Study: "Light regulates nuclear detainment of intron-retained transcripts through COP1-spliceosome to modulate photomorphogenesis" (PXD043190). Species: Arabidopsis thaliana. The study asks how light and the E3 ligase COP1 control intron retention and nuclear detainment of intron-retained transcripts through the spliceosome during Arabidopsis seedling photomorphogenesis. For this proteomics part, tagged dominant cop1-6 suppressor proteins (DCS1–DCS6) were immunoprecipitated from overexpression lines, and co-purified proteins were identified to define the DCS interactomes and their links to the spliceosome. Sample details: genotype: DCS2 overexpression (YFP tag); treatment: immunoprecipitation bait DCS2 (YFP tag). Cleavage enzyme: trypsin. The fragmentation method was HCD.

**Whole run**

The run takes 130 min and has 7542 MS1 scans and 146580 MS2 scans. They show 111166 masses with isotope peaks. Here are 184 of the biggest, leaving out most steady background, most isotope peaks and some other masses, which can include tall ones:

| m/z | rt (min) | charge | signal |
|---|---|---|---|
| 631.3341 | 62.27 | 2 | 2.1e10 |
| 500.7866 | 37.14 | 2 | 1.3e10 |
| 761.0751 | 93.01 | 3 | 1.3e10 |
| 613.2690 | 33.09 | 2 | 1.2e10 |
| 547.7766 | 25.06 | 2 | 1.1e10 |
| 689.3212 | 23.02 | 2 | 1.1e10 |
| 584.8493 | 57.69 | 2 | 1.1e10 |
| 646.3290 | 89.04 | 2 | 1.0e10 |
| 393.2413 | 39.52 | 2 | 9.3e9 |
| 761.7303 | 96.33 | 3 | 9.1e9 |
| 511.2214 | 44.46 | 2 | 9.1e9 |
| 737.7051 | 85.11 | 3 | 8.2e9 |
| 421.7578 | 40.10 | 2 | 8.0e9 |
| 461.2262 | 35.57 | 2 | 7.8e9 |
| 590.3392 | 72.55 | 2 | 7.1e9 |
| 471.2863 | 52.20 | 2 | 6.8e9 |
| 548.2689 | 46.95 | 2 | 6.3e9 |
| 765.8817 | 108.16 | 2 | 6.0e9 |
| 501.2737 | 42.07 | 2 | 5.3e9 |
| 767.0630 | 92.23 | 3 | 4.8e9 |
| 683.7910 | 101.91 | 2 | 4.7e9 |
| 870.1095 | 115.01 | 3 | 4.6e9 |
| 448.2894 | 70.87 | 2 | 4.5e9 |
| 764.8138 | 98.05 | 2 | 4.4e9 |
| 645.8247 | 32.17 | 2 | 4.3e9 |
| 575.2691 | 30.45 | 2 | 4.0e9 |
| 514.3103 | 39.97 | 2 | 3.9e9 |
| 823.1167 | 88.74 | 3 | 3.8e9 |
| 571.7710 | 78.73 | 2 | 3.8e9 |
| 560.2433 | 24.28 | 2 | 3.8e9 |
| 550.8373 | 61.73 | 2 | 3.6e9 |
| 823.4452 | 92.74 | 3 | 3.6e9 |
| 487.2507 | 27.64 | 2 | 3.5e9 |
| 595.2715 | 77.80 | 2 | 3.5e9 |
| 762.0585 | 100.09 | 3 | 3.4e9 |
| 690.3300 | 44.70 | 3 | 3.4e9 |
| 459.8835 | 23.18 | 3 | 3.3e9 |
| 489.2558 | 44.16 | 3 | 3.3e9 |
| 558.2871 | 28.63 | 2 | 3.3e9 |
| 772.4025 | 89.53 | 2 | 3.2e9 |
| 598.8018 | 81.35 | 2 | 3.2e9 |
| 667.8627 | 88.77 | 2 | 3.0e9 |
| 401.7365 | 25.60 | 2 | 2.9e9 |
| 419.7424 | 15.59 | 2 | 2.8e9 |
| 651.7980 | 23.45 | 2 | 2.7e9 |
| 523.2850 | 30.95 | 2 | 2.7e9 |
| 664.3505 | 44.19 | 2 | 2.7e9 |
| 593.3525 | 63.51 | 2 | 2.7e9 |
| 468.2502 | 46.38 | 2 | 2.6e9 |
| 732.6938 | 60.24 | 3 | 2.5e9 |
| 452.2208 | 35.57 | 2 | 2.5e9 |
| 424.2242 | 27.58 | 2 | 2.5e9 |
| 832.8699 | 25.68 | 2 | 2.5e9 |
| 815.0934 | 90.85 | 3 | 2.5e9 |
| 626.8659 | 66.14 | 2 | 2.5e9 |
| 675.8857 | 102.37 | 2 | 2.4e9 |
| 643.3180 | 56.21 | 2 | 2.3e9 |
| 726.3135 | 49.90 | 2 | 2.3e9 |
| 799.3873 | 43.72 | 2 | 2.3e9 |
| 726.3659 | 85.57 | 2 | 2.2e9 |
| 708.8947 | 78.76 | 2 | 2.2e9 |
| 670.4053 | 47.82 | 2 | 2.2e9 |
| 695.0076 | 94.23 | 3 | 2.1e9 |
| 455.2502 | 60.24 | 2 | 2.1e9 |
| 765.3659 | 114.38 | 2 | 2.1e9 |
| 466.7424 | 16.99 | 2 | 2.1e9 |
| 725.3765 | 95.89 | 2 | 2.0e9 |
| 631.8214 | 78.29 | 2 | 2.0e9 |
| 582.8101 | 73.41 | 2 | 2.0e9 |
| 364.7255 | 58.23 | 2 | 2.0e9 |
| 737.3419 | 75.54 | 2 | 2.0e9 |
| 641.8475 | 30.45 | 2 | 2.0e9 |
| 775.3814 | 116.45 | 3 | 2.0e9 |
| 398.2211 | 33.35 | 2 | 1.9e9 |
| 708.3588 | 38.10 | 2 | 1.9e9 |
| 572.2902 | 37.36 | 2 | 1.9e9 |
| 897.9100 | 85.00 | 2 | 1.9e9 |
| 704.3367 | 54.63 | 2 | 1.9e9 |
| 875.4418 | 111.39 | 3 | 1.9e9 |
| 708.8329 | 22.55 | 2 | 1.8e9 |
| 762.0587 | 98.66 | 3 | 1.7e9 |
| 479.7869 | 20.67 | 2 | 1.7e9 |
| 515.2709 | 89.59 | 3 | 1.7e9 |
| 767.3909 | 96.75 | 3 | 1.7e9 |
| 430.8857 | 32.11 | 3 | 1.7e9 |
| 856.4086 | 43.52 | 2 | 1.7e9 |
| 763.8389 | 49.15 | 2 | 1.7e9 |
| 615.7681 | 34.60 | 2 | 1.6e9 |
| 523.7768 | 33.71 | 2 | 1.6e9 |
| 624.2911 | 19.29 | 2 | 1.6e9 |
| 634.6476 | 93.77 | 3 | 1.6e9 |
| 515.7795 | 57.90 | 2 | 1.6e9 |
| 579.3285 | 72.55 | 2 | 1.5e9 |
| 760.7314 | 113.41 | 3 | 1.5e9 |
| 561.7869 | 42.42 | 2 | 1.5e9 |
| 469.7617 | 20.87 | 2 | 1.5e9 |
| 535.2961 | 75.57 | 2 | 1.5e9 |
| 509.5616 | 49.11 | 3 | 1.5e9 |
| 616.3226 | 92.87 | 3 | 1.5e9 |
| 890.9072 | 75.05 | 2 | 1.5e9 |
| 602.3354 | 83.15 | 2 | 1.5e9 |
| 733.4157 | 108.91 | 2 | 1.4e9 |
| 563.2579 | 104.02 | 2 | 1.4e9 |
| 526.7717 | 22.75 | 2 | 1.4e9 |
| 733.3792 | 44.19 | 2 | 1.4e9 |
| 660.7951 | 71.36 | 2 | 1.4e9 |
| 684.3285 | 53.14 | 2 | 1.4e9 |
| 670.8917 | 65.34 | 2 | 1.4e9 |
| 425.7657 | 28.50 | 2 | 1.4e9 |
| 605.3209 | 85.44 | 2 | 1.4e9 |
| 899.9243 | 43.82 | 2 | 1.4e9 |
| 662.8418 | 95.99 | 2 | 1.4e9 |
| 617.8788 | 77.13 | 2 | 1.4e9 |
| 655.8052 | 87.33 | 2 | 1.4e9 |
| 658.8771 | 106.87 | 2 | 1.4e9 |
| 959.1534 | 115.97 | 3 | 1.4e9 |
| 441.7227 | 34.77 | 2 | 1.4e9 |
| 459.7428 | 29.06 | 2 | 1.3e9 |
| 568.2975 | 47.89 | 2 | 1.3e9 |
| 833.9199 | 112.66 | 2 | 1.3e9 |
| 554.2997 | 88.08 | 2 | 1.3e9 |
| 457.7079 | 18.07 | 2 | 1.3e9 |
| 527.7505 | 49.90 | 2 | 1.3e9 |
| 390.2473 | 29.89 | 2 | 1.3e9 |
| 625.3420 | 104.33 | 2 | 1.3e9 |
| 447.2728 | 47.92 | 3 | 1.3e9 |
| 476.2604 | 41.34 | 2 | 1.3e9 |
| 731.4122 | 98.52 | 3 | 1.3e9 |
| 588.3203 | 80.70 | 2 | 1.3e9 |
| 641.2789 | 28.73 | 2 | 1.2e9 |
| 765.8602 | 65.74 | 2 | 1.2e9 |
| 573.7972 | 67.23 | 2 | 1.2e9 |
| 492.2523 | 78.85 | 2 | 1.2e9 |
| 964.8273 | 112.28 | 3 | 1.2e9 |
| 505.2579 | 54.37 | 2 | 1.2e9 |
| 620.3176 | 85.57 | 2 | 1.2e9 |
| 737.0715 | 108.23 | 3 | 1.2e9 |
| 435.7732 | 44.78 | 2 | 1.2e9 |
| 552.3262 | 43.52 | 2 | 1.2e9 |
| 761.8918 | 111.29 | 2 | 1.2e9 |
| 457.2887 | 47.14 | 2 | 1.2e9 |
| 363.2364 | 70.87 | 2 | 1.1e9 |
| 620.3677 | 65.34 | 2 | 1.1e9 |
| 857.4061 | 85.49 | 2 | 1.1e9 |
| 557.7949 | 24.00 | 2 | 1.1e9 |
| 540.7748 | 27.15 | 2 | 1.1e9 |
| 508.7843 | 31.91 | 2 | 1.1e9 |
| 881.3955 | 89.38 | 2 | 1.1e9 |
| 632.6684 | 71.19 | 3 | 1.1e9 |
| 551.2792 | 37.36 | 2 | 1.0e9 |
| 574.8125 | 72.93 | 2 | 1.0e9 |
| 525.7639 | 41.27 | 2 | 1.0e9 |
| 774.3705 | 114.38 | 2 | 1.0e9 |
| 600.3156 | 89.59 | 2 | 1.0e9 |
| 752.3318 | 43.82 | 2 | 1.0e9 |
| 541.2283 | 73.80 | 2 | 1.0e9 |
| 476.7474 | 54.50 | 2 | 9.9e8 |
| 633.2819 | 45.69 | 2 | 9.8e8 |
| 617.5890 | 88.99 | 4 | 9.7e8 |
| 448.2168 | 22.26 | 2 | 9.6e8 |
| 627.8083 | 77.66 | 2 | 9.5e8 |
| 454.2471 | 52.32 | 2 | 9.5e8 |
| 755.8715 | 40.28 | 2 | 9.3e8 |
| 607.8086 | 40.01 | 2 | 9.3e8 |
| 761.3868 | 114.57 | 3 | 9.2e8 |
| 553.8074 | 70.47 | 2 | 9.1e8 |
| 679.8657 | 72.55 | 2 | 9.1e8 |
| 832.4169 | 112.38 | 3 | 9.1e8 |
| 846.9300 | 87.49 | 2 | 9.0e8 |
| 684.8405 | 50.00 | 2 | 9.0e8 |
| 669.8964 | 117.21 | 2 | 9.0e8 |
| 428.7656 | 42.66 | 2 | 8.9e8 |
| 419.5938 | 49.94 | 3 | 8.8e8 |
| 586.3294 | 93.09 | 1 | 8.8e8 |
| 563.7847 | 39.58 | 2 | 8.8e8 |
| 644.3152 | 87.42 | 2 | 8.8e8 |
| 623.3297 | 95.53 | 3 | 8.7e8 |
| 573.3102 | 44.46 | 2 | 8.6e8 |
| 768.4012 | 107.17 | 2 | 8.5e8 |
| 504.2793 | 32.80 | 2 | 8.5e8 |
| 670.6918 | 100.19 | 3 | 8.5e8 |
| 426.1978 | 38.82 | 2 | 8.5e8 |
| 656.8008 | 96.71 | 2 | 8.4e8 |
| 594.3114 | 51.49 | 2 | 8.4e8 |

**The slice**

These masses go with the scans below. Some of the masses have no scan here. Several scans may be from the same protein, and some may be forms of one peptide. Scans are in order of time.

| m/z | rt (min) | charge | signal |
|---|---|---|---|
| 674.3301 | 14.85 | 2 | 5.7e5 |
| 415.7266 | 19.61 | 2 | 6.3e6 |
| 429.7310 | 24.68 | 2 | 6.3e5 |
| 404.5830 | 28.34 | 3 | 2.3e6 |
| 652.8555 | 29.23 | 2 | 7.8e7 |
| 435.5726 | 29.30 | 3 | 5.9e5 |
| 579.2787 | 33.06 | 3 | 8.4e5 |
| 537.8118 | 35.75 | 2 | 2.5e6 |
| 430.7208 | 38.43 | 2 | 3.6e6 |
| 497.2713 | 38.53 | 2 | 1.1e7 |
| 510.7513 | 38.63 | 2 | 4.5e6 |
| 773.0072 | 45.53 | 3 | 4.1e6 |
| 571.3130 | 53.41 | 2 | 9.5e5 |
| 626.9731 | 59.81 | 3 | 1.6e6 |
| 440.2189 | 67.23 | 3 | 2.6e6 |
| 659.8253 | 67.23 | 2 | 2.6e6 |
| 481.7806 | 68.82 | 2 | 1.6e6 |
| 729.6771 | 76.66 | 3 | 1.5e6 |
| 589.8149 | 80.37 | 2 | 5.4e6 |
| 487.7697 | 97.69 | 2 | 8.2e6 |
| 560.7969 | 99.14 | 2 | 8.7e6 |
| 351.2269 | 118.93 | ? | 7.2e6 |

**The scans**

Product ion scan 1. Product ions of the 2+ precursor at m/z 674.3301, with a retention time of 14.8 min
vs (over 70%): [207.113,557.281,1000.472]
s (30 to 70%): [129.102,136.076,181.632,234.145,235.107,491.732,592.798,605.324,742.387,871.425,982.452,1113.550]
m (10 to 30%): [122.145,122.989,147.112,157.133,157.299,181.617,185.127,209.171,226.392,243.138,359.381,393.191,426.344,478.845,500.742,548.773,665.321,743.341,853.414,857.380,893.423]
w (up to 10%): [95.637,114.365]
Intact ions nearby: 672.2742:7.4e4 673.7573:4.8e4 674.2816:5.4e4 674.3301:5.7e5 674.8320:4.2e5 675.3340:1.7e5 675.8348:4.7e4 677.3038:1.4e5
Explained peaks:
* 557.281 = y_9^2
* 1000.472 = y_8
* 207.113 = a_2
* 235.107 = b_2
* 592.798 = y_10^2
* 136.076 = imm Y
* 871.425 = y_7
* 234.145 = y_2
* 1113.550 = y_9
* 742.387 = y_6
* 605.324 = y_5
* 491.732 = y_8-H2O^2
* 129.102 = y_1-H2O
* 982.452 = y_8-H2O
* 157.133 = internal AI-CO
* 853.414 = y_7-H2O
* 743.341 = b_6
* 548.773 = y_9-NH3^2
* 500.742 = y_8^2
* 665.321 = parent-H2O^2
* 185.127 = internal AI
* 857.380 = b_7
* 147.112 = y_1
Ranked matches: {"YAIEEHNKESK": "99%"}

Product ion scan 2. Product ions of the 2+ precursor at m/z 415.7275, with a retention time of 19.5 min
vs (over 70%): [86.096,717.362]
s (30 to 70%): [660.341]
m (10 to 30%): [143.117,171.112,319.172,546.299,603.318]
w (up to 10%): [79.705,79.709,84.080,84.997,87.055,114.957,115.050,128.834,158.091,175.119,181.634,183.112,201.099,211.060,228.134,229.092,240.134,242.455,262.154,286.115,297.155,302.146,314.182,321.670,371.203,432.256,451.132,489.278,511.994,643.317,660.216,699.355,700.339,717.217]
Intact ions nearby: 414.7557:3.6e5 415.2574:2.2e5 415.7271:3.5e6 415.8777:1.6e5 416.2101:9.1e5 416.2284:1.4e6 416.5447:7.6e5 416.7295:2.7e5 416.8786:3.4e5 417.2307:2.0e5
Explained peaks:
* 86.096 = imm L/I
* 717.362 = y_9
* 660.341 = y_8
* 171.112 = b_2
* 319.172 = y_3
* 143.117 = a_2
* 603.318 = y_7
* 546.299 = y_6
* 489.278 = y_5
* 175.119 = y_1
* 432.256 = y_4
* 228.134 = b_3
* 229.092 = internal GGGG
* 302.146 = y_3-NH3
* 158.091 = y_1-NH3
* 115.050 = internal GG
* 700.339 = y_9-NH3
* 699.355 = y_9-H2O
* 262.154 = y_2
* 643.317 = y_8-NH3
* 321.670 = y_8-H2O^2
* 87.055 = internal GG-CO
Ranked matches: {"LGGGGGLGSR": "99%"}

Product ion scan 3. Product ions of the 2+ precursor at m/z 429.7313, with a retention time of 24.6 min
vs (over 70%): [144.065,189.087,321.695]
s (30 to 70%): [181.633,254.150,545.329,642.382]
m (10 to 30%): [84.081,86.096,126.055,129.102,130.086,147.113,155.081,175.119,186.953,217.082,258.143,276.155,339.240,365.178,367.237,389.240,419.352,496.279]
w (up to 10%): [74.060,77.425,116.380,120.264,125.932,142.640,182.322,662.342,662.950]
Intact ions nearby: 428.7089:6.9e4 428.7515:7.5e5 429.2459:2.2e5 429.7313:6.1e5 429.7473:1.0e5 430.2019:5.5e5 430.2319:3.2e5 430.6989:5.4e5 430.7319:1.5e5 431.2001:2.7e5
Explained peaks:
* 189.087 = a_2
* 321.695 = y_6^2
* 642.382 = y_6
* 254.150 = internal PGV
* 545.329 = y_5
* 389.240 = y_3
* 217.082 = b_2
* 155.081 = internal PG
* 147.113 = y_1
* 258.143 = y_2-H2O
* 130.086 = y_1-NH3
* 496.279 = internal PGVIE
* 367.237 = internal PGVI
* 86.096 = imm L/I
* 129.102 = y_1-H2O
* 276.155 = y_2
* 84.081 = imm K-NH3
* 74.060 = imm T
Ranked matches: {"DTPGVIEK": "99%"}

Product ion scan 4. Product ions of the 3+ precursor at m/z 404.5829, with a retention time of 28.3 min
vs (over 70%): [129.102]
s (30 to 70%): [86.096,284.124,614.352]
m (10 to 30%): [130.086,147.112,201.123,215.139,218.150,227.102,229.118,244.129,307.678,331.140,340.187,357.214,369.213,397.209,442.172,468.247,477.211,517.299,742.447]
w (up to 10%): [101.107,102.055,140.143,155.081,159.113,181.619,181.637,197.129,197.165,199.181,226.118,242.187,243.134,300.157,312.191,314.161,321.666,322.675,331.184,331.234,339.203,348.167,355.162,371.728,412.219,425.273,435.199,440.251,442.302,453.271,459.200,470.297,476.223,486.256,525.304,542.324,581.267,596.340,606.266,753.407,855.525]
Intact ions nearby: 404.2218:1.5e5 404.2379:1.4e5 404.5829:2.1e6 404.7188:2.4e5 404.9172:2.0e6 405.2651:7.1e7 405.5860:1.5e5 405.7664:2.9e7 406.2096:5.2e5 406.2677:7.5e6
Explained peaks:
* 129.102 = y_1-H2O
* 614.352 = y_6
* 86.096 = imm L/I
* 284.124 = internal PGE
* 517.299 = y_5
* 307.678 = y_6^2
* 201.123 = y_2-NH3
* 130.086 = y_1-NH3
* 227.102 = b_2-NH3
* 397.209 = internal PGEI
* 147.112 = y_1
* 218.150 = y_2
* 340.187 = b_3-NH3
* 357.214 = b_3
* 229.118 = internal DL
* 244.129 = b_2
* 215.139 = internal EI-CO
* 742.447 = y_7
* 468.247 = internal PGEIA
* 442.302 = a_4
* 596.340 = y_6-H2O
* 300.157 = internal GEI
* 226.118 = b_2-H2O
* 331.234 = y_3
* 242.187 = internal IK
* 412.219 = internal KPGE
* 470.297 = b_4
* 371.728 = y_7^2
* 155.081 = internal PG
* 339.203 = b_3-H2O
* 855.525 = y_8
* 453.271 = b_4-NH3
* 542.324 = y_10^2
* 101.107 = a_1
* 102.055 = imm E
* 243.134 = internal EI
Ranked matches: {"KDLIKPGEIAK": "99%"}

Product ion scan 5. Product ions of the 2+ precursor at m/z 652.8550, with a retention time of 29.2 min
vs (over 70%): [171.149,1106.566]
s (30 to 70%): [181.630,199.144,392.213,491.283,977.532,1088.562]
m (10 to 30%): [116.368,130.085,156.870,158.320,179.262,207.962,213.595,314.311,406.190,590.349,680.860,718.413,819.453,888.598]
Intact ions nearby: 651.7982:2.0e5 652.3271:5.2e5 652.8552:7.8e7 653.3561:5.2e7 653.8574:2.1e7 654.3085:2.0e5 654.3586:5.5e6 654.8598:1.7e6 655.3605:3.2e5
Explained peaks:
* 171.149 = a_2
* 1106.566 = y_11
* 199.144 = b_2
* 392.213 = y_4
* 977.532 = y_10
* 491.283 = y_5
* 1088.562 = y_11-H2O
* 590.349 = y_6
* 819.453 = y_8
* 718.413 = y_7
* 130.085 = y_1-NH3
Ranked matches: {"VVEGTTQVVSGTK": "99%"}

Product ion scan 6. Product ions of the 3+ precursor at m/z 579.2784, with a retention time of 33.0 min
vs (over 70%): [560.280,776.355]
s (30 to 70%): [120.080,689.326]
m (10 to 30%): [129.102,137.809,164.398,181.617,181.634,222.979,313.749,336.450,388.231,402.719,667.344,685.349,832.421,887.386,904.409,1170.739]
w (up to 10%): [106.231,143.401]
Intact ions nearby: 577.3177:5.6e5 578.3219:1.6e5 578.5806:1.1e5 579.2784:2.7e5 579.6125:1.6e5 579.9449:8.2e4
Explained peaks:
* 776.355 = y_7
* 560.280 = y_5
* 120.080 = imm F
* 689.326 = y_6
* 685.349 = b_7
* 832.421 = b_8
* 904.409 = y_8
* 388.231 = y_3
* 887.386 = y_8-NH3
* 667.344 = b_7-H2O
Ranked matches: {"LGSKPDSFQSEGDNVR": "90%"}

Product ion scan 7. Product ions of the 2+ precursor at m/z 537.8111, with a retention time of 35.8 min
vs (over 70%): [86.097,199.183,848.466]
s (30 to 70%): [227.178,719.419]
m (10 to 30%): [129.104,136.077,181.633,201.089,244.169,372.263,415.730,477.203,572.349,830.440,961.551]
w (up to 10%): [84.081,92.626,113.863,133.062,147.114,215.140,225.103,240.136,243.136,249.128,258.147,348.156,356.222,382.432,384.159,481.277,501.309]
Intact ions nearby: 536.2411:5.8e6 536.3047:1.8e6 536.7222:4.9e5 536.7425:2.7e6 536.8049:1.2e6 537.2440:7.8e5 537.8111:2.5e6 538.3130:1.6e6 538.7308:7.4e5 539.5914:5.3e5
Explained peaks:
* 199.183 = a_2
* 848.466 = y_7
* 86.097 = imm L/I
* 719.419 = y_6
* 227.178 = b_2
* 129.104 = y_1-H2O
* 244.169 = y_2
* 572.349 = y_5
* 415.730 = y_7-H2O^2
* 961.551 = y_8
* 201.089 = internal AE
* 372.263 = y_3
* 830.440 = y_7-H2O
* 477.203 = internal EFAE
* 356.222 = b_3
* 243.136 = internal IE
* 240.136 = internal EK-H2O
* 215.140 = internal IE-CO
* 481.277 = y_8^2
* 501.309 = y_4
* 147.114 = y_1
* 84.081 = imm K-NH3
* 258.147 = internal EK
Ranked matches: {"IIEFAEKPK": "99%"}

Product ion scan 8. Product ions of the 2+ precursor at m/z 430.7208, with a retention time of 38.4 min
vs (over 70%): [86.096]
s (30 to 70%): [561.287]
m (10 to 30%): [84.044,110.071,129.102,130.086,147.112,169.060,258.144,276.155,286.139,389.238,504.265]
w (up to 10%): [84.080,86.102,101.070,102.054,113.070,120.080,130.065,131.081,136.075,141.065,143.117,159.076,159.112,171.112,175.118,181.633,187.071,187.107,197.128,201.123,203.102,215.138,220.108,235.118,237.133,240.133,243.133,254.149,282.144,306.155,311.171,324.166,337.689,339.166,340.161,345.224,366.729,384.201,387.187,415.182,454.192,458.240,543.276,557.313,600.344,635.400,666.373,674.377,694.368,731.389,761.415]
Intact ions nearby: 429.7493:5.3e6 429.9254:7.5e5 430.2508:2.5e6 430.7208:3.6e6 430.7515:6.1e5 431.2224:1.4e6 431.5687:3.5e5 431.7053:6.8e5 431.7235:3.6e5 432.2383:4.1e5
Explained peaks:
* 86.096 = imm L/I
* 561.287 = y_5
* 147.112 = y_1
* 258.144 = y_2-H2O
* 389.238 = y_3
* 276.155 = y_2
* 84.044 = imm E-H2O
* 286.139 = internal LGD
* 129.102 = y_1-H2O
* 130.086 = y_1-NH3
* 169.060 = b_2-H2O
* 504.265 = y_4
* 84.080 = imm K-NH3
* 674.377 = y_6
* 143.117 = internal GL-CO
* 102.054 = a_1
* 282.144 = b_3-H2O
* 454.192 = b_5-H2O
* 243.133 = internal LE
* 543.276 = y_5-H2O
* 415.182 = internal GDLE
* 339.166 = b_4-H2O
* 731.389 = y_7
* 215.138 = internal LE-CO
* 159.076 = a_2
* 187.071 = b_2
* 171.112 = internal GL
* 337.689 = y_6^2
Ranked matches: {"EGLGDLEK": "99%"}

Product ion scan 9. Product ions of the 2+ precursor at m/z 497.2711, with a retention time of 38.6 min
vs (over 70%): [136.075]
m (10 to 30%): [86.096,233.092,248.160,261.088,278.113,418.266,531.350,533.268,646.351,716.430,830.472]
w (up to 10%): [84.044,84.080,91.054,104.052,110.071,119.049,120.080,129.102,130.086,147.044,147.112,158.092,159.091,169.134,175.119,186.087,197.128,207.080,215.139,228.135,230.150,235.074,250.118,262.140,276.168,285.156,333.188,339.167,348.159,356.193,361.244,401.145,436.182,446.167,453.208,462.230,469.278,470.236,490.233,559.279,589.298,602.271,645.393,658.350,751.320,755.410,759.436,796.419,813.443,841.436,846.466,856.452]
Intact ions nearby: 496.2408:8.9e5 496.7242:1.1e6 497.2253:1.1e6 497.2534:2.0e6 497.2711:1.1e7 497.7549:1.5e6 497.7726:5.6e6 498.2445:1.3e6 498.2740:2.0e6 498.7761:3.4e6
Explained peaks:
* 136.075 = imm Y
* 716.430 = y_7
* 830.472 = y_8
* 278.113 = b_2
* 248.160 = y_2
* 418.266 = y_4
* 86.096 = imm L/I
* 531.350 = y_5
* 261.088 = b_2-NH3
* 645.393 = y_6
* 147.112 = y_1
* 215.139 = internal IT
* 129.102 = y_1-H2O
* 813.443 = y_8-NH3
* 84.080 = imm K-NH3
* 186.087 = internal NA
* 356.193 = internal ANLG
* 130.086 = y_1-NH3
* 285.156 = internal NLG
* 230.150 = y_2-H2O
* 250.118 = a_2
* 197.128 = internal IT-H2O
* 228.135 = internal NL
* 361.244 = y_3
* 446.167 = b_4-NH3
* 158.092 = internal NA-CO
Ranked matches: {"YNANLGITK": "99%"}

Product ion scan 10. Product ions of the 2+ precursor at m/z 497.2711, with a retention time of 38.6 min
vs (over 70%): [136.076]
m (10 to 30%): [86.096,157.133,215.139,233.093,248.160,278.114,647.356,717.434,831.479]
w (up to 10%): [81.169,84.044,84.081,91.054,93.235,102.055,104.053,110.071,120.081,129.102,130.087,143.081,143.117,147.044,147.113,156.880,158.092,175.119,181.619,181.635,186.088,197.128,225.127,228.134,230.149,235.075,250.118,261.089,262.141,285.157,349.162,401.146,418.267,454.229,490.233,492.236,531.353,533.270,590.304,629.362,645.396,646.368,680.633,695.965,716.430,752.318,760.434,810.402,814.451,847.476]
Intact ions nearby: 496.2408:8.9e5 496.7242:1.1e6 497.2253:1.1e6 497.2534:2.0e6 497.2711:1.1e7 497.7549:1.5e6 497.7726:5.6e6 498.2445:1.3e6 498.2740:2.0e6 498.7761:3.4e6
The same precursor as scan 9 and at about the same time. Recurring here: that scan's b_2, y_1, y_2, y_4, y_5, y_6 and y_7.
Explained peaks:
* 136.076 = imm Y
* 86.096 = imm L/I
* 278.114 = b_2
* 248.160 = y_2
* 215.139 = internal IT
* 418.267 = y_4
* 147.113 = y_1
* 129.102 = y_1-H2O
* 261.089 = b_2-NH3
* 716.430 = y_7
* 84.081 = imm K-NH3
* 531.353 = y_5
* 197.128 = internal IT-H2O
* 250.118 = a_2
* 186.088 = internal NA
* 228.134 = internal NL
* 230.149 = y_2-H2O
* 285.157 = internal NLG
* 645.396 = y_6
* 130.087 = y_1-NH3
* 158.092 = internal NA-CO
Ranked matches: {"YNANLGITK": "99%"}

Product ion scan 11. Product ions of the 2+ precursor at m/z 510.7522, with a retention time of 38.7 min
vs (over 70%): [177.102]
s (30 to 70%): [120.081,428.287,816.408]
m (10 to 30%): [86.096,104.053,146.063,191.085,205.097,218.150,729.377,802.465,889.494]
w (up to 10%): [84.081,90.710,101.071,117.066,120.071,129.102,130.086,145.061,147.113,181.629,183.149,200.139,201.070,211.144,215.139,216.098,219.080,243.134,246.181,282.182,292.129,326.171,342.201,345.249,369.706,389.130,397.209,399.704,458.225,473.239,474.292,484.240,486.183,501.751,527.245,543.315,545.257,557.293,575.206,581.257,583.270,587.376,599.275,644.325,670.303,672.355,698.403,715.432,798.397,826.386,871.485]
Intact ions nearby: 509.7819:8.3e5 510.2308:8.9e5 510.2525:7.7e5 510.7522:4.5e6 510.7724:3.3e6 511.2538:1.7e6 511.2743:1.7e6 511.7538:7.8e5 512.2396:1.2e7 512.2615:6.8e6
Explained peaks:
* 177.102 = a_2
* 120.081 = imm F
* 816.408 = y_8
* 428.287 = y_4
* 729.377 = y_7
* 205.097 = b_2
* 218.150 = y_2
* 86.096 = imm L/I
* 147.113 = y_1
* 543.315 = y_5
* 672.355 = y_6
* 183.149 = internal PI-CO
* 129.102 = y_1-H2O
* 130.086 = y_1-NH3
* 389.130 = internal SGED
* 501.751 = parent-H2O^2
* 145.061 = internal SG
* 211.144 = internal PI
* 399.704 = y_8-H2O^2
* 282.182 = internal PIA
* 292.129 = b_3
* 798.397 = y_8-H2O
* 575.206 = b_6-H2O
* 200.139 = y_2-H2O
* 84.081 = imm K-NH3
* 473.239 = y_9-H2O^2
* 117.066 = internal SG-CO
* 326.171 = internal DPI
* 397.209 = internal DPIA
Ranked matches: {"GFSGEDPIAK": "99%"}

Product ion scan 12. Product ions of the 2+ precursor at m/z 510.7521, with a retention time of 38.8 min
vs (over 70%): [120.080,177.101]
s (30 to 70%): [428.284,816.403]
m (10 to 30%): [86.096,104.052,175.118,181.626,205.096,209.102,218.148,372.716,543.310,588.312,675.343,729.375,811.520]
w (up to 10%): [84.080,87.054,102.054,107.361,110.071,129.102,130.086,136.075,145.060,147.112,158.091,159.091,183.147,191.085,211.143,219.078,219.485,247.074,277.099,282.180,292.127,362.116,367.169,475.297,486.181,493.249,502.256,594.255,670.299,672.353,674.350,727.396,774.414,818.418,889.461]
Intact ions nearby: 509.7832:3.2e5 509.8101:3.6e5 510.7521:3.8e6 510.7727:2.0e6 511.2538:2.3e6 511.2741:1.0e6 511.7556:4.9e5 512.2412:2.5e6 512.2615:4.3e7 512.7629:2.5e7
The same precursor as scan 11 and at about the same time. Shared peaks include scan 11's b_3, y_1, y_2, y_4, y_5, y_6, y_7 and y_8.
Explained peaks:
* 177.101 = a_2
* 120.080 = imm F
* 428.284 = y_4
* 816.403 = y_8
* 86.096 = imm L/I
* 205.096 = b_2
* 729.375 = y_7
* 218.148 = y_2
* 543.310 = y_5
* 672.353 = y_6
* 147.112 = y_1
* 129.102 = y_1-H2O
* 84.080 = imm K-NH3
* 282.180 = internal PIA
* 183.147 = internal PI-CO
* 102.054 = imm E
* 145.060 = internal SG
* 211.143 = internal PI
* 292.127 = b_3
* 130.086 = y_1-NH3
Ranked matches: {"GFSGEDPIAK": "99%"}

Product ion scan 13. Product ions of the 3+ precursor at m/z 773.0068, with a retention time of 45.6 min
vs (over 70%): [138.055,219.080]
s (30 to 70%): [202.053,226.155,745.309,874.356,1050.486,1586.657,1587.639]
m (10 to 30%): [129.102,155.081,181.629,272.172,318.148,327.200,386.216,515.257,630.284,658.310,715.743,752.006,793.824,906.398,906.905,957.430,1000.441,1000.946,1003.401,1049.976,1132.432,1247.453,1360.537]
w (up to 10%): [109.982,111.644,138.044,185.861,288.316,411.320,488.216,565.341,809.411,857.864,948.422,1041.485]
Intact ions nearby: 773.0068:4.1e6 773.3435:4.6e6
Explained peaks:
* 219.080 = b_2
* 226.155 = internal PK
* 1586.657 = y_13
* 874.356 = y_7
* 1050.486 = y_18^2 M+1
* 745.309 = y_6
* 515.257 = y_4
* 906.905 = y_15^2 M+1
* 630.284 = y_5
* 1003.401 = y_8
* 1049.976 = y_18^2
* 793.824 = y_13^2
* 1000.946 = y_17^2 M+1
* 272.172 = y_2
* 1132.432 = y_9
* 1360.537 = y_11
* 906.398 = y_15^2
* 1247.453 = y_10
* 318.148 = b_3
* 386.216 = y_3
* 1000.441 = y_17^2
* 327.200 = internal TPK
* 155.081 = b_2-CH4SO
* 857.864 = y_14^2
* 948.422 = y_16-NH3^2
* 488.216 = b_5-H2O
Ranked matches: {"AM(ox)VSTPKPELDEEEDDENPR": "99%"}

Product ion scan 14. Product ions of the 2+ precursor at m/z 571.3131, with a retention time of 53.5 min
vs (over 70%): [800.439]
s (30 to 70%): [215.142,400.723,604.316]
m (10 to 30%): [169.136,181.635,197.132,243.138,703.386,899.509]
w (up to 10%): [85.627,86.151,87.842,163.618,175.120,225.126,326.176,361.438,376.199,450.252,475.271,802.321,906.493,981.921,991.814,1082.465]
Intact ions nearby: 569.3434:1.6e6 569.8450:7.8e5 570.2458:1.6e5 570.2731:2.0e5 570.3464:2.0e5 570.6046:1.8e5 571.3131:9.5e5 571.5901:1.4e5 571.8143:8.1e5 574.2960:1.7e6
Explained peaks:
* 800.439 = y_8
* 400.723 = y_8^2
* 215.142 = a_2
* 604.316 = y_6
* 243.138 = b_2
* 169.136 = internal VP-CO
* 197.132 = internal VP
* 703.386 = y_7
* 899.509 = y_9
* 475.271 = y_5
* 326.176 = internal PVE
* 376.199 = y_4
* 225.126 = b_2-H2O
* 175.120 = y_1
Ranked matches: {"EIVPVEVSGGR": "99%"}

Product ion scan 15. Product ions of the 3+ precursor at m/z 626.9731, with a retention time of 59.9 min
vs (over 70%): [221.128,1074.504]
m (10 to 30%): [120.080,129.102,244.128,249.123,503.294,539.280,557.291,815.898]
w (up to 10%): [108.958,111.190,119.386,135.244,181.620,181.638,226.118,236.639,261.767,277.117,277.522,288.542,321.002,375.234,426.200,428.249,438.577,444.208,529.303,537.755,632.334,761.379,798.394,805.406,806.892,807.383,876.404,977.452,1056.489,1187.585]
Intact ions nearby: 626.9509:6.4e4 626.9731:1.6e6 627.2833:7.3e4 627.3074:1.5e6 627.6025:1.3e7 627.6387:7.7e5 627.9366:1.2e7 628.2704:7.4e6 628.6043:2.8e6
Explained peaks:
* 1074.504 = y_9
* 221.128 = a_2
* 249.123 = b_2
* 815.898 = y_14^2
* 503.294 = y_4
* 244.128 = internal DK
* 120.080 = imm F
* 977.452 = y_8
* 537.755 = y_9^2
* 428.249 = internal ADKI
* 1056.489 = y_9-H2O
* 1187.585 = y_10
* 876.404 = y_7
* 632.334 = y_5
* 444.208 = internal EADK
* 761.379 = y_6
* 806.892 = y_14-H2O^2
* 805.406 = b_7
* 375.234 = y_3
* 277.117 = internal FE
* 807.383 = y_14-NH3^2
Ranked matches: {"TFEADKIPTDEEQLSR": "99%"}

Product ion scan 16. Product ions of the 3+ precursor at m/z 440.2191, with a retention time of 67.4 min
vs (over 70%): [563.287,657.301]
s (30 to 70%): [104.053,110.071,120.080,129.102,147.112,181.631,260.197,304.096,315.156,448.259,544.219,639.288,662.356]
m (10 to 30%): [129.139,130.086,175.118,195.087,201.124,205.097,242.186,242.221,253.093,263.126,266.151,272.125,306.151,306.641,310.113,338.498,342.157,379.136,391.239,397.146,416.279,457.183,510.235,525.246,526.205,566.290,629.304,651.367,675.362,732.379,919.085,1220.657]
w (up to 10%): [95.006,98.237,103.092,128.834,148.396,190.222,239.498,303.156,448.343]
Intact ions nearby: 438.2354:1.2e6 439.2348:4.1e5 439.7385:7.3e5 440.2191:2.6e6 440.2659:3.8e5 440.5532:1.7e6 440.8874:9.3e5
Explained peaks:
* 563.287 = y_5
* 657.301 = b_6
* 120.080 = imm F
* 304.096 = internal DGM
* 260.197 = y_2
* 147.112 = y_1
* 129.102 = y_1-H2O
* 448.259 = y_4
* 639.288 = b_6-H2O
* 662.356 = y_6
* 104.053 = imm M
* 544.219 = b_5
* 110.071 = imm H
* 526.205 = b_5-H2O
* 629.304 = a_6
* 130.086 = y_1-NH3
* 253.093 = internal HD
* 457.183 = b_4
* 272.125 = internal VDG
* 242.186 = y_2-H2O
* 391.239 = y_3
* 397.146 = internal GHDS
* 201.124 = internal SL
* 310.113 = internal GHD
* 342.157 = b_3
* 205.097 = b_2
* 195.087 = internal GH
Ranked matches: {"FGHDSLVDGMLK": "99%"}

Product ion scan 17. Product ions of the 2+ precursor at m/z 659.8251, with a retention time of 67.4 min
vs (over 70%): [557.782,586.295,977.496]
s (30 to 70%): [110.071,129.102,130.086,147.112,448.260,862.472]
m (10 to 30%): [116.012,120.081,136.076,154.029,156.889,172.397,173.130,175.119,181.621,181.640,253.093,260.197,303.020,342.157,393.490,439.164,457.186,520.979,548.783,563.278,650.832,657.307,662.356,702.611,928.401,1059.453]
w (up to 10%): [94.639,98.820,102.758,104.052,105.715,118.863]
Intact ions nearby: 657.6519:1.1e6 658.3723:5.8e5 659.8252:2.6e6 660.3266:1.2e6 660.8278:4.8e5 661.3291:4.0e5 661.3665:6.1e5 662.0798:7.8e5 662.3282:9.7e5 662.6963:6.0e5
The same neutral mass as scan 16, in a different charge state and at about the same time. Recurring here: scan 16's b_3, b_4, b_6, y_1, y_2, y_4, y_5 and y_6.
Explained peaks:
* 557.782 = y_10^2
* 977.496 = y_9
* 586.295 = y_11^2
* 110.071 = imm H
* 147.112 = y_1
* 448.260 = y_4
* 129.102 = y_1-H2O
* 862.472 = y_8
* 130.086 = y_1-NH3
* 342.157 = b_3
* 260.197 = y_2
* 120.081 = imm F
* 253.093 = internal HD
* 928.401 = b_9
* 1059.453 = b_10
* 563.278 = y_5
* 650.832 = parent-H2O^2
* 662.356 = y_6
* 457.186 = b_4
* 657.307 = b_6
* 548.783 = y_10-H2O^2
* 104.052 = imm M
Ranked matches: {"FGHDSLVDGMLK": "99%"}

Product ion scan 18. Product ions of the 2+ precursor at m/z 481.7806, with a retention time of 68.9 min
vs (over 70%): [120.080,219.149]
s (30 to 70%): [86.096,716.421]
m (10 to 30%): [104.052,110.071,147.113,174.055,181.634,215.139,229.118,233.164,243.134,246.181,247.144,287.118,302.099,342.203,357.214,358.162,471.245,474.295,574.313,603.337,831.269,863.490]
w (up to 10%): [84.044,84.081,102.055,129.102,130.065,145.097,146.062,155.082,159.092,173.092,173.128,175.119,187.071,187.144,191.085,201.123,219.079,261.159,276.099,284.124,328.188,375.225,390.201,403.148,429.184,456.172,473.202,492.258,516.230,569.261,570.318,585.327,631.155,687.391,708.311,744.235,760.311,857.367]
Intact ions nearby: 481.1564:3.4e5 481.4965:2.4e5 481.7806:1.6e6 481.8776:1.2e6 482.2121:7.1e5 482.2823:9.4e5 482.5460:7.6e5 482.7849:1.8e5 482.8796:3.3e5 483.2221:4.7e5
Explained peaks:
* 120.080 = imm F
* 219.149 = a_2
* 716.421 = y_6
* 86.096 = imm L/I
* 603.337 = y_5
* 247.144 = b_2
* 246.181 = y_2
* 863.490 = y_7
* 474.295 = y_4
* 471.245 = internal LEVE
* 229.118 = internal EV
* 243.134 = internal LE
* 233.164 = internal FL-CO
* 215.139 = internal LE-CO
* 147.113 = y_1
* 357.214 = y_3-H2O
* 358.162 = internal EVE
* 342.203 = internal LEV
* 375.225 = y_3
* 261.159 = internal FL
* 201.123 = internal EV-CO
* 129.102 = y_1-H2O
* 102.055 = imm E
* 390.201 = internal FLE
* 585.327 = y_5-H2O
* 328.188 = internal VEV
* 84.081 = imm K-NH3
* 84.044 = imm E-H2O
Ranked matches: {"VFLEVEVK": "99%"}

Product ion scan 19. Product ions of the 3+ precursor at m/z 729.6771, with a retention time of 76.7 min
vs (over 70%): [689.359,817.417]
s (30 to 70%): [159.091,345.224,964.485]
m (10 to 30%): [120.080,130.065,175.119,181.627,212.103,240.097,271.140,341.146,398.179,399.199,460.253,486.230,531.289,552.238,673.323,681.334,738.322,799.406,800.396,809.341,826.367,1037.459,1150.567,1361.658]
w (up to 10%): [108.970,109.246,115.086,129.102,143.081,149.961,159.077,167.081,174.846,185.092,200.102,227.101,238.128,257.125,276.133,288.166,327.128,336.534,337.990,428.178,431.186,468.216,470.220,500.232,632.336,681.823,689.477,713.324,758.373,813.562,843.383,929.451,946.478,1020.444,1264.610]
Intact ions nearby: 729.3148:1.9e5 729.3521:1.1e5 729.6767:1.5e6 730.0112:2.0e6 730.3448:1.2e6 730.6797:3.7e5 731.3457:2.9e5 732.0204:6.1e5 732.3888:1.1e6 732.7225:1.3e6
Explained peaks:
* 689.359 = y_7
* 817.417 = y_8
* 964.485 = y_9
* 159.091 = imm W
* 345.224 = y_3
* 486.230 = b_5
* 341.146 = internal PEN
* 800.396 = y_8-NH3
* 212.103 = internal NP
* 1150.567 = y_10
* 120.080 = imm F
* 175.119 = y_1
* 271.140 = b_3
* 1361.658 = y_12
* 460.253 = y_4
* 552.238 = internal PENPN
* 531.289 = y_5
* 826.367 = b_8
* 799.406 = y_8-H2O
* 399.199 = b_4
* 809.341 = b_8-NH3
* 1037.459 = b_10
* 681.334 = y_12^2
* 738.322 = internal PENPNW
* 257.125 = internal QQ
* 143.081 = b_2
* 632.336 = y_6
* 428.178 = internal SPEN
* 200.102 = internal AQ
* 1264.610 = y_11
* 1020.444 = b_10-NH3
* 227.101 = internal PE
* 276.133 = internal FQ
* 946.478 = y_9-H2O
* 468.216 = b_5-H2O
* 159.077 = internal GT
* 167.081 = internal SP-H2O
* 115.086 = a_2
* 185.092 = internal SP
Ranked matches: {"AAQQSPENPNWFQGTADAVR": "99%"}

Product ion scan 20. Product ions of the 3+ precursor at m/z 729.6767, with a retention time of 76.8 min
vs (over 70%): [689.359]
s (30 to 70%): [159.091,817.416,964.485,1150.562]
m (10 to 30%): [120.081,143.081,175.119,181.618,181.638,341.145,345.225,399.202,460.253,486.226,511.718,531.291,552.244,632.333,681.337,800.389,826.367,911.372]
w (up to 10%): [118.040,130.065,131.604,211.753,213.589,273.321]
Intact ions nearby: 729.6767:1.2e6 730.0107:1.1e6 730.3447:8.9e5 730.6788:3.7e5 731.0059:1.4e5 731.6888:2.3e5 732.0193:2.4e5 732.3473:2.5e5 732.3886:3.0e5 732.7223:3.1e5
The same precursor as scan 19 and at about the same time. The peaks in common include scan 19's y_4, y_5, y_6, y_7, y_8, y_9, y_10 and y_12^2.
Explained peaks:
* 689.359 = y_7
* 817.416 = y_8
* 964.485 = y_9
* 159.091 = imm W
* 1150.562 = y_10
* 345.225 = y_3
* 341.145 = internal PEN
* 800.389 = y_8-NH3
* 120.081 = imm F
* 486.226 = b_5
* 531.291 = y_5
* 175.119 = y_1
* 552.244 = internal PENPN
* 460.253 = y_4
* 826.367 = b_8
* 399.202 = b_4
* 143.081 = b_2
* 632.333 = y_6
* 681.337 = y_12^2
Ranked matches: {"AAQQSPENPNWFQGTADAVR": "99%"}

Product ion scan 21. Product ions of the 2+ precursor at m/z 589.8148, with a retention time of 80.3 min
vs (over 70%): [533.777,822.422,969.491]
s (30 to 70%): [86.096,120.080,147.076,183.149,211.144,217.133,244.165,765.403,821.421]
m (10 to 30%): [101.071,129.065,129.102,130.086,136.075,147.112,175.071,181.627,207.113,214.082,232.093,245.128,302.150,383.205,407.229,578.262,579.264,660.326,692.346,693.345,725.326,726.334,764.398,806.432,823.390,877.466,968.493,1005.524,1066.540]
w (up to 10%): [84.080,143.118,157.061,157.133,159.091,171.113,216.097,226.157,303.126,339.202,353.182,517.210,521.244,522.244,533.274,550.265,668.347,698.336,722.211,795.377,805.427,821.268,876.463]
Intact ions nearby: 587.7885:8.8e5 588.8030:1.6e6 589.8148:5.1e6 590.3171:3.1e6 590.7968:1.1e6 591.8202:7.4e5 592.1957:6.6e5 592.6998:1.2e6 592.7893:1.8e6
Explained peaks:
* 244.165 = y_2
* 183.149 = a_2
* 821.421 = y_7
* 86.096 = imm L/I
* 120.080 = imm F
* 211.144 = b_2
* 147.112 = y_1
* 764.398 = y_6
* 968.493 = y_8
* 136.075 = imm Y
* 302.150 = internal PFG
* 129.102 = y_1-H2O
* 407.229 = y_3
* 130.086 = y_1-NH3
* 84.080 = imm K-NH3
* 533.274 = y_9^2
* 226.157 = y_2-H2O
Ranked matches: {"LPFGPPYYPK": "99%"}

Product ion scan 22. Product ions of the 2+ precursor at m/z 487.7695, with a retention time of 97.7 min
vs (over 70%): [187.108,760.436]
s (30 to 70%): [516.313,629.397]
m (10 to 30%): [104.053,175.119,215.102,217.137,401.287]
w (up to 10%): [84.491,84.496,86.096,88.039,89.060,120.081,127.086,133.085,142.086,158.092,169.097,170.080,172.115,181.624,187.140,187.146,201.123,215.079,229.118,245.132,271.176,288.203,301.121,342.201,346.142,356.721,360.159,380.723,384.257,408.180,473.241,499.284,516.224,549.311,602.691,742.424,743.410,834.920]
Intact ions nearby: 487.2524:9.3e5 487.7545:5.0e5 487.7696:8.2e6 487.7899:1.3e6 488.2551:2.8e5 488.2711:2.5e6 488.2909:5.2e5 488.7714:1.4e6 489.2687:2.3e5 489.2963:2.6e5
Explained peaks:
* 187.108 = a_2
* 760.436 = y_6
* 629.397 = y_5
* 516.313 = y_4
* 215.102 = b_2
* 401.287 = y_3
* 104.053 = imm M
* 217.137 = internal ML-CO
* 175.119 = y_1
* 360.159 = internal MLD
* 86.096 = imm L/I
* 346.142 = b_3
* 271.176 = y_2-NH3
* 288.203 = y_2
* 245.132 = internal ML
* 342.201 = internal LDL
* 229.118 = internal LD
* 499.284 = y_4-NH3
* 88.039 = a_1
* 743.410 = y_6-NH3
* 158.092 = y_1-NH3
* 384.257 = y_3-NH3
* 473.241 = internal MLDL
* 201.123 = internal LD-CO
* 742.424 = y_6-H2O
* 380.723 = y_6^2
Ranked matches: {"DVMLDLLR": "99%"}

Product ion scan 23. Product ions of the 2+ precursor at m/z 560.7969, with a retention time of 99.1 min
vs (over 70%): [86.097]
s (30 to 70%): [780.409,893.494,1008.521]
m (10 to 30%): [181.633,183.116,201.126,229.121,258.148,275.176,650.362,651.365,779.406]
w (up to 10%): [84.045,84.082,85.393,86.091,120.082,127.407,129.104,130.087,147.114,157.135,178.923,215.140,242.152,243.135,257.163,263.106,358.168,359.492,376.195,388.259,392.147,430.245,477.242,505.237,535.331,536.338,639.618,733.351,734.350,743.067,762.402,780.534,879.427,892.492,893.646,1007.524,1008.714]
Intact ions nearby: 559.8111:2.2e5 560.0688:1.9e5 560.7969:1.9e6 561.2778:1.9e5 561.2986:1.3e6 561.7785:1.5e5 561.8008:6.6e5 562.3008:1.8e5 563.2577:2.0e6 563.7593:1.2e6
Explained peaks:
* 86.097 = imm L/I
* 229.121 = b_2
* 201.126 = a_2
* 779.406 = y_6
* 275.176 = y_2
* 650.362 = y_5
* 258.148 = y_2-NH3
* 892.492 = y_7
* 84.082 = imm K-NH3
* 535.331 = y_4
* 147.114 = y_1
* 129.104 = y_1-H2O
* 388.259 = y_3
* 505.237 = internal IEDF
* 120.082 = imm F
* 257.163 = y_2-H2O
* 1007.524 = y_8
* 358.168 = internal DIE
* 263.106 = internal DF
* 130.087 = y_1-NH3
* 242.152 = internal LQ
* 84.045 = imm E-H2O
* 376.195 = internal DFL
* 733.351 = b_6
Ranked matches: {"LDIEDFLQK": "99%"}

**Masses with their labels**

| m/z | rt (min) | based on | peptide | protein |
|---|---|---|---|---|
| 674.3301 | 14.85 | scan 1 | YAIEEHNKESK | CYS4 |
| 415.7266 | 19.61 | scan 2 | LGGGGGLGSR | CYS4 |
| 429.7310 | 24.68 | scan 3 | DTPGVIEK | At5g66470 |
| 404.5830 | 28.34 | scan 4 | KDLIKPGEIAK | At5g66470 |
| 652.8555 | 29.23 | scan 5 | VVEGTTQVVSGTK | CYS4 |
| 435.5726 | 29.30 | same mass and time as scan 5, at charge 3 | VVEGTTQVVSGTK | CYS4 |
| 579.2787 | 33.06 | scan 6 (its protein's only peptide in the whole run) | LGSKPDSFQSEGDNVR | NPY5 (rests on one peptide) |
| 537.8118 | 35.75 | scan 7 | IIEFAEKPK | APS1 |
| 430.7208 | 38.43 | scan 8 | EGLGDLEK | At5g66470 |
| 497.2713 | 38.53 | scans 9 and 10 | YNANLGITK | APS1 |
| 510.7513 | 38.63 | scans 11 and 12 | GFSGEDPIAK | At3g04600 |
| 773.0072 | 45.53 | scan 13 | AM(ox)VSTPKPELDEEEDDENPR | TOM2AH2 |
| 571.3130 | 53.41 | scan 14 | EIVPVEVSGGR | ACCT2 |
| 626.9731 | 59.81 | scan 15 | TFEADKIPTDEEQLSR | ACA10 |
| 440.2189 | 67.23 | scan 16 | FGHDSLVDGMLK | ACCT2 |
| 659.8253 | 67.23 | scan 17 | FGHDSLVDGMLK | ACCT2 |
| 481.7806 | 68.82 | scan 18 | VFLEVEVK | At5g66470 |
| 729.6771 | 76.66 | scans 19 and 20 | AAQQSPENPNWFQGTADAVR | APS1 |
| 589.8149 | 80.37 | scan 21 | LPFGPPYYPK | At5g66470 |
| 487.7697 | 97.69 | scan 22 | DVMLDLLR | APS1 |
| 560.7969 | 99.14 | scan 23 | LDIEDFLQK | At5g66470 |
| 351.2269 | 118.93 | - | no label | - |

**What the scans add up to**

- Scans 1, 2 and 5: 3 peptides of Cysteine proteinase inhibitor 4 (CYS4, Q84WT8). These scans cover residues 23-32, 49-59 and 67-79 of its 117 residues.
- Scans 3, 4, 8, 18, 21 and 23: 6 peptides of GTPase ERA-like, chloroplastic (At5g66470, Q8VZ74). These scans cover residues 183-190, 232-239, 250-260, 296-305, 386-394 and 396-403 of its 427 residues.
- Scans 7, 9, 10, 19, 20 and 22: 4 peptides of Glucose-1-phosphate adenylyltransferase small subunit, chloroplastic (APS1, P55228). These scans cover residues 175-194, 261-269, 307-314 and 357-365 of its 520 residues.
- Scans 14, 16 and 17: 2 peptides of Acetyl-CoA acetyltransferase 2 (ACCT2, Q8S4Y1). These scans cover residues 143-154 and 207-217 of its 403 residues.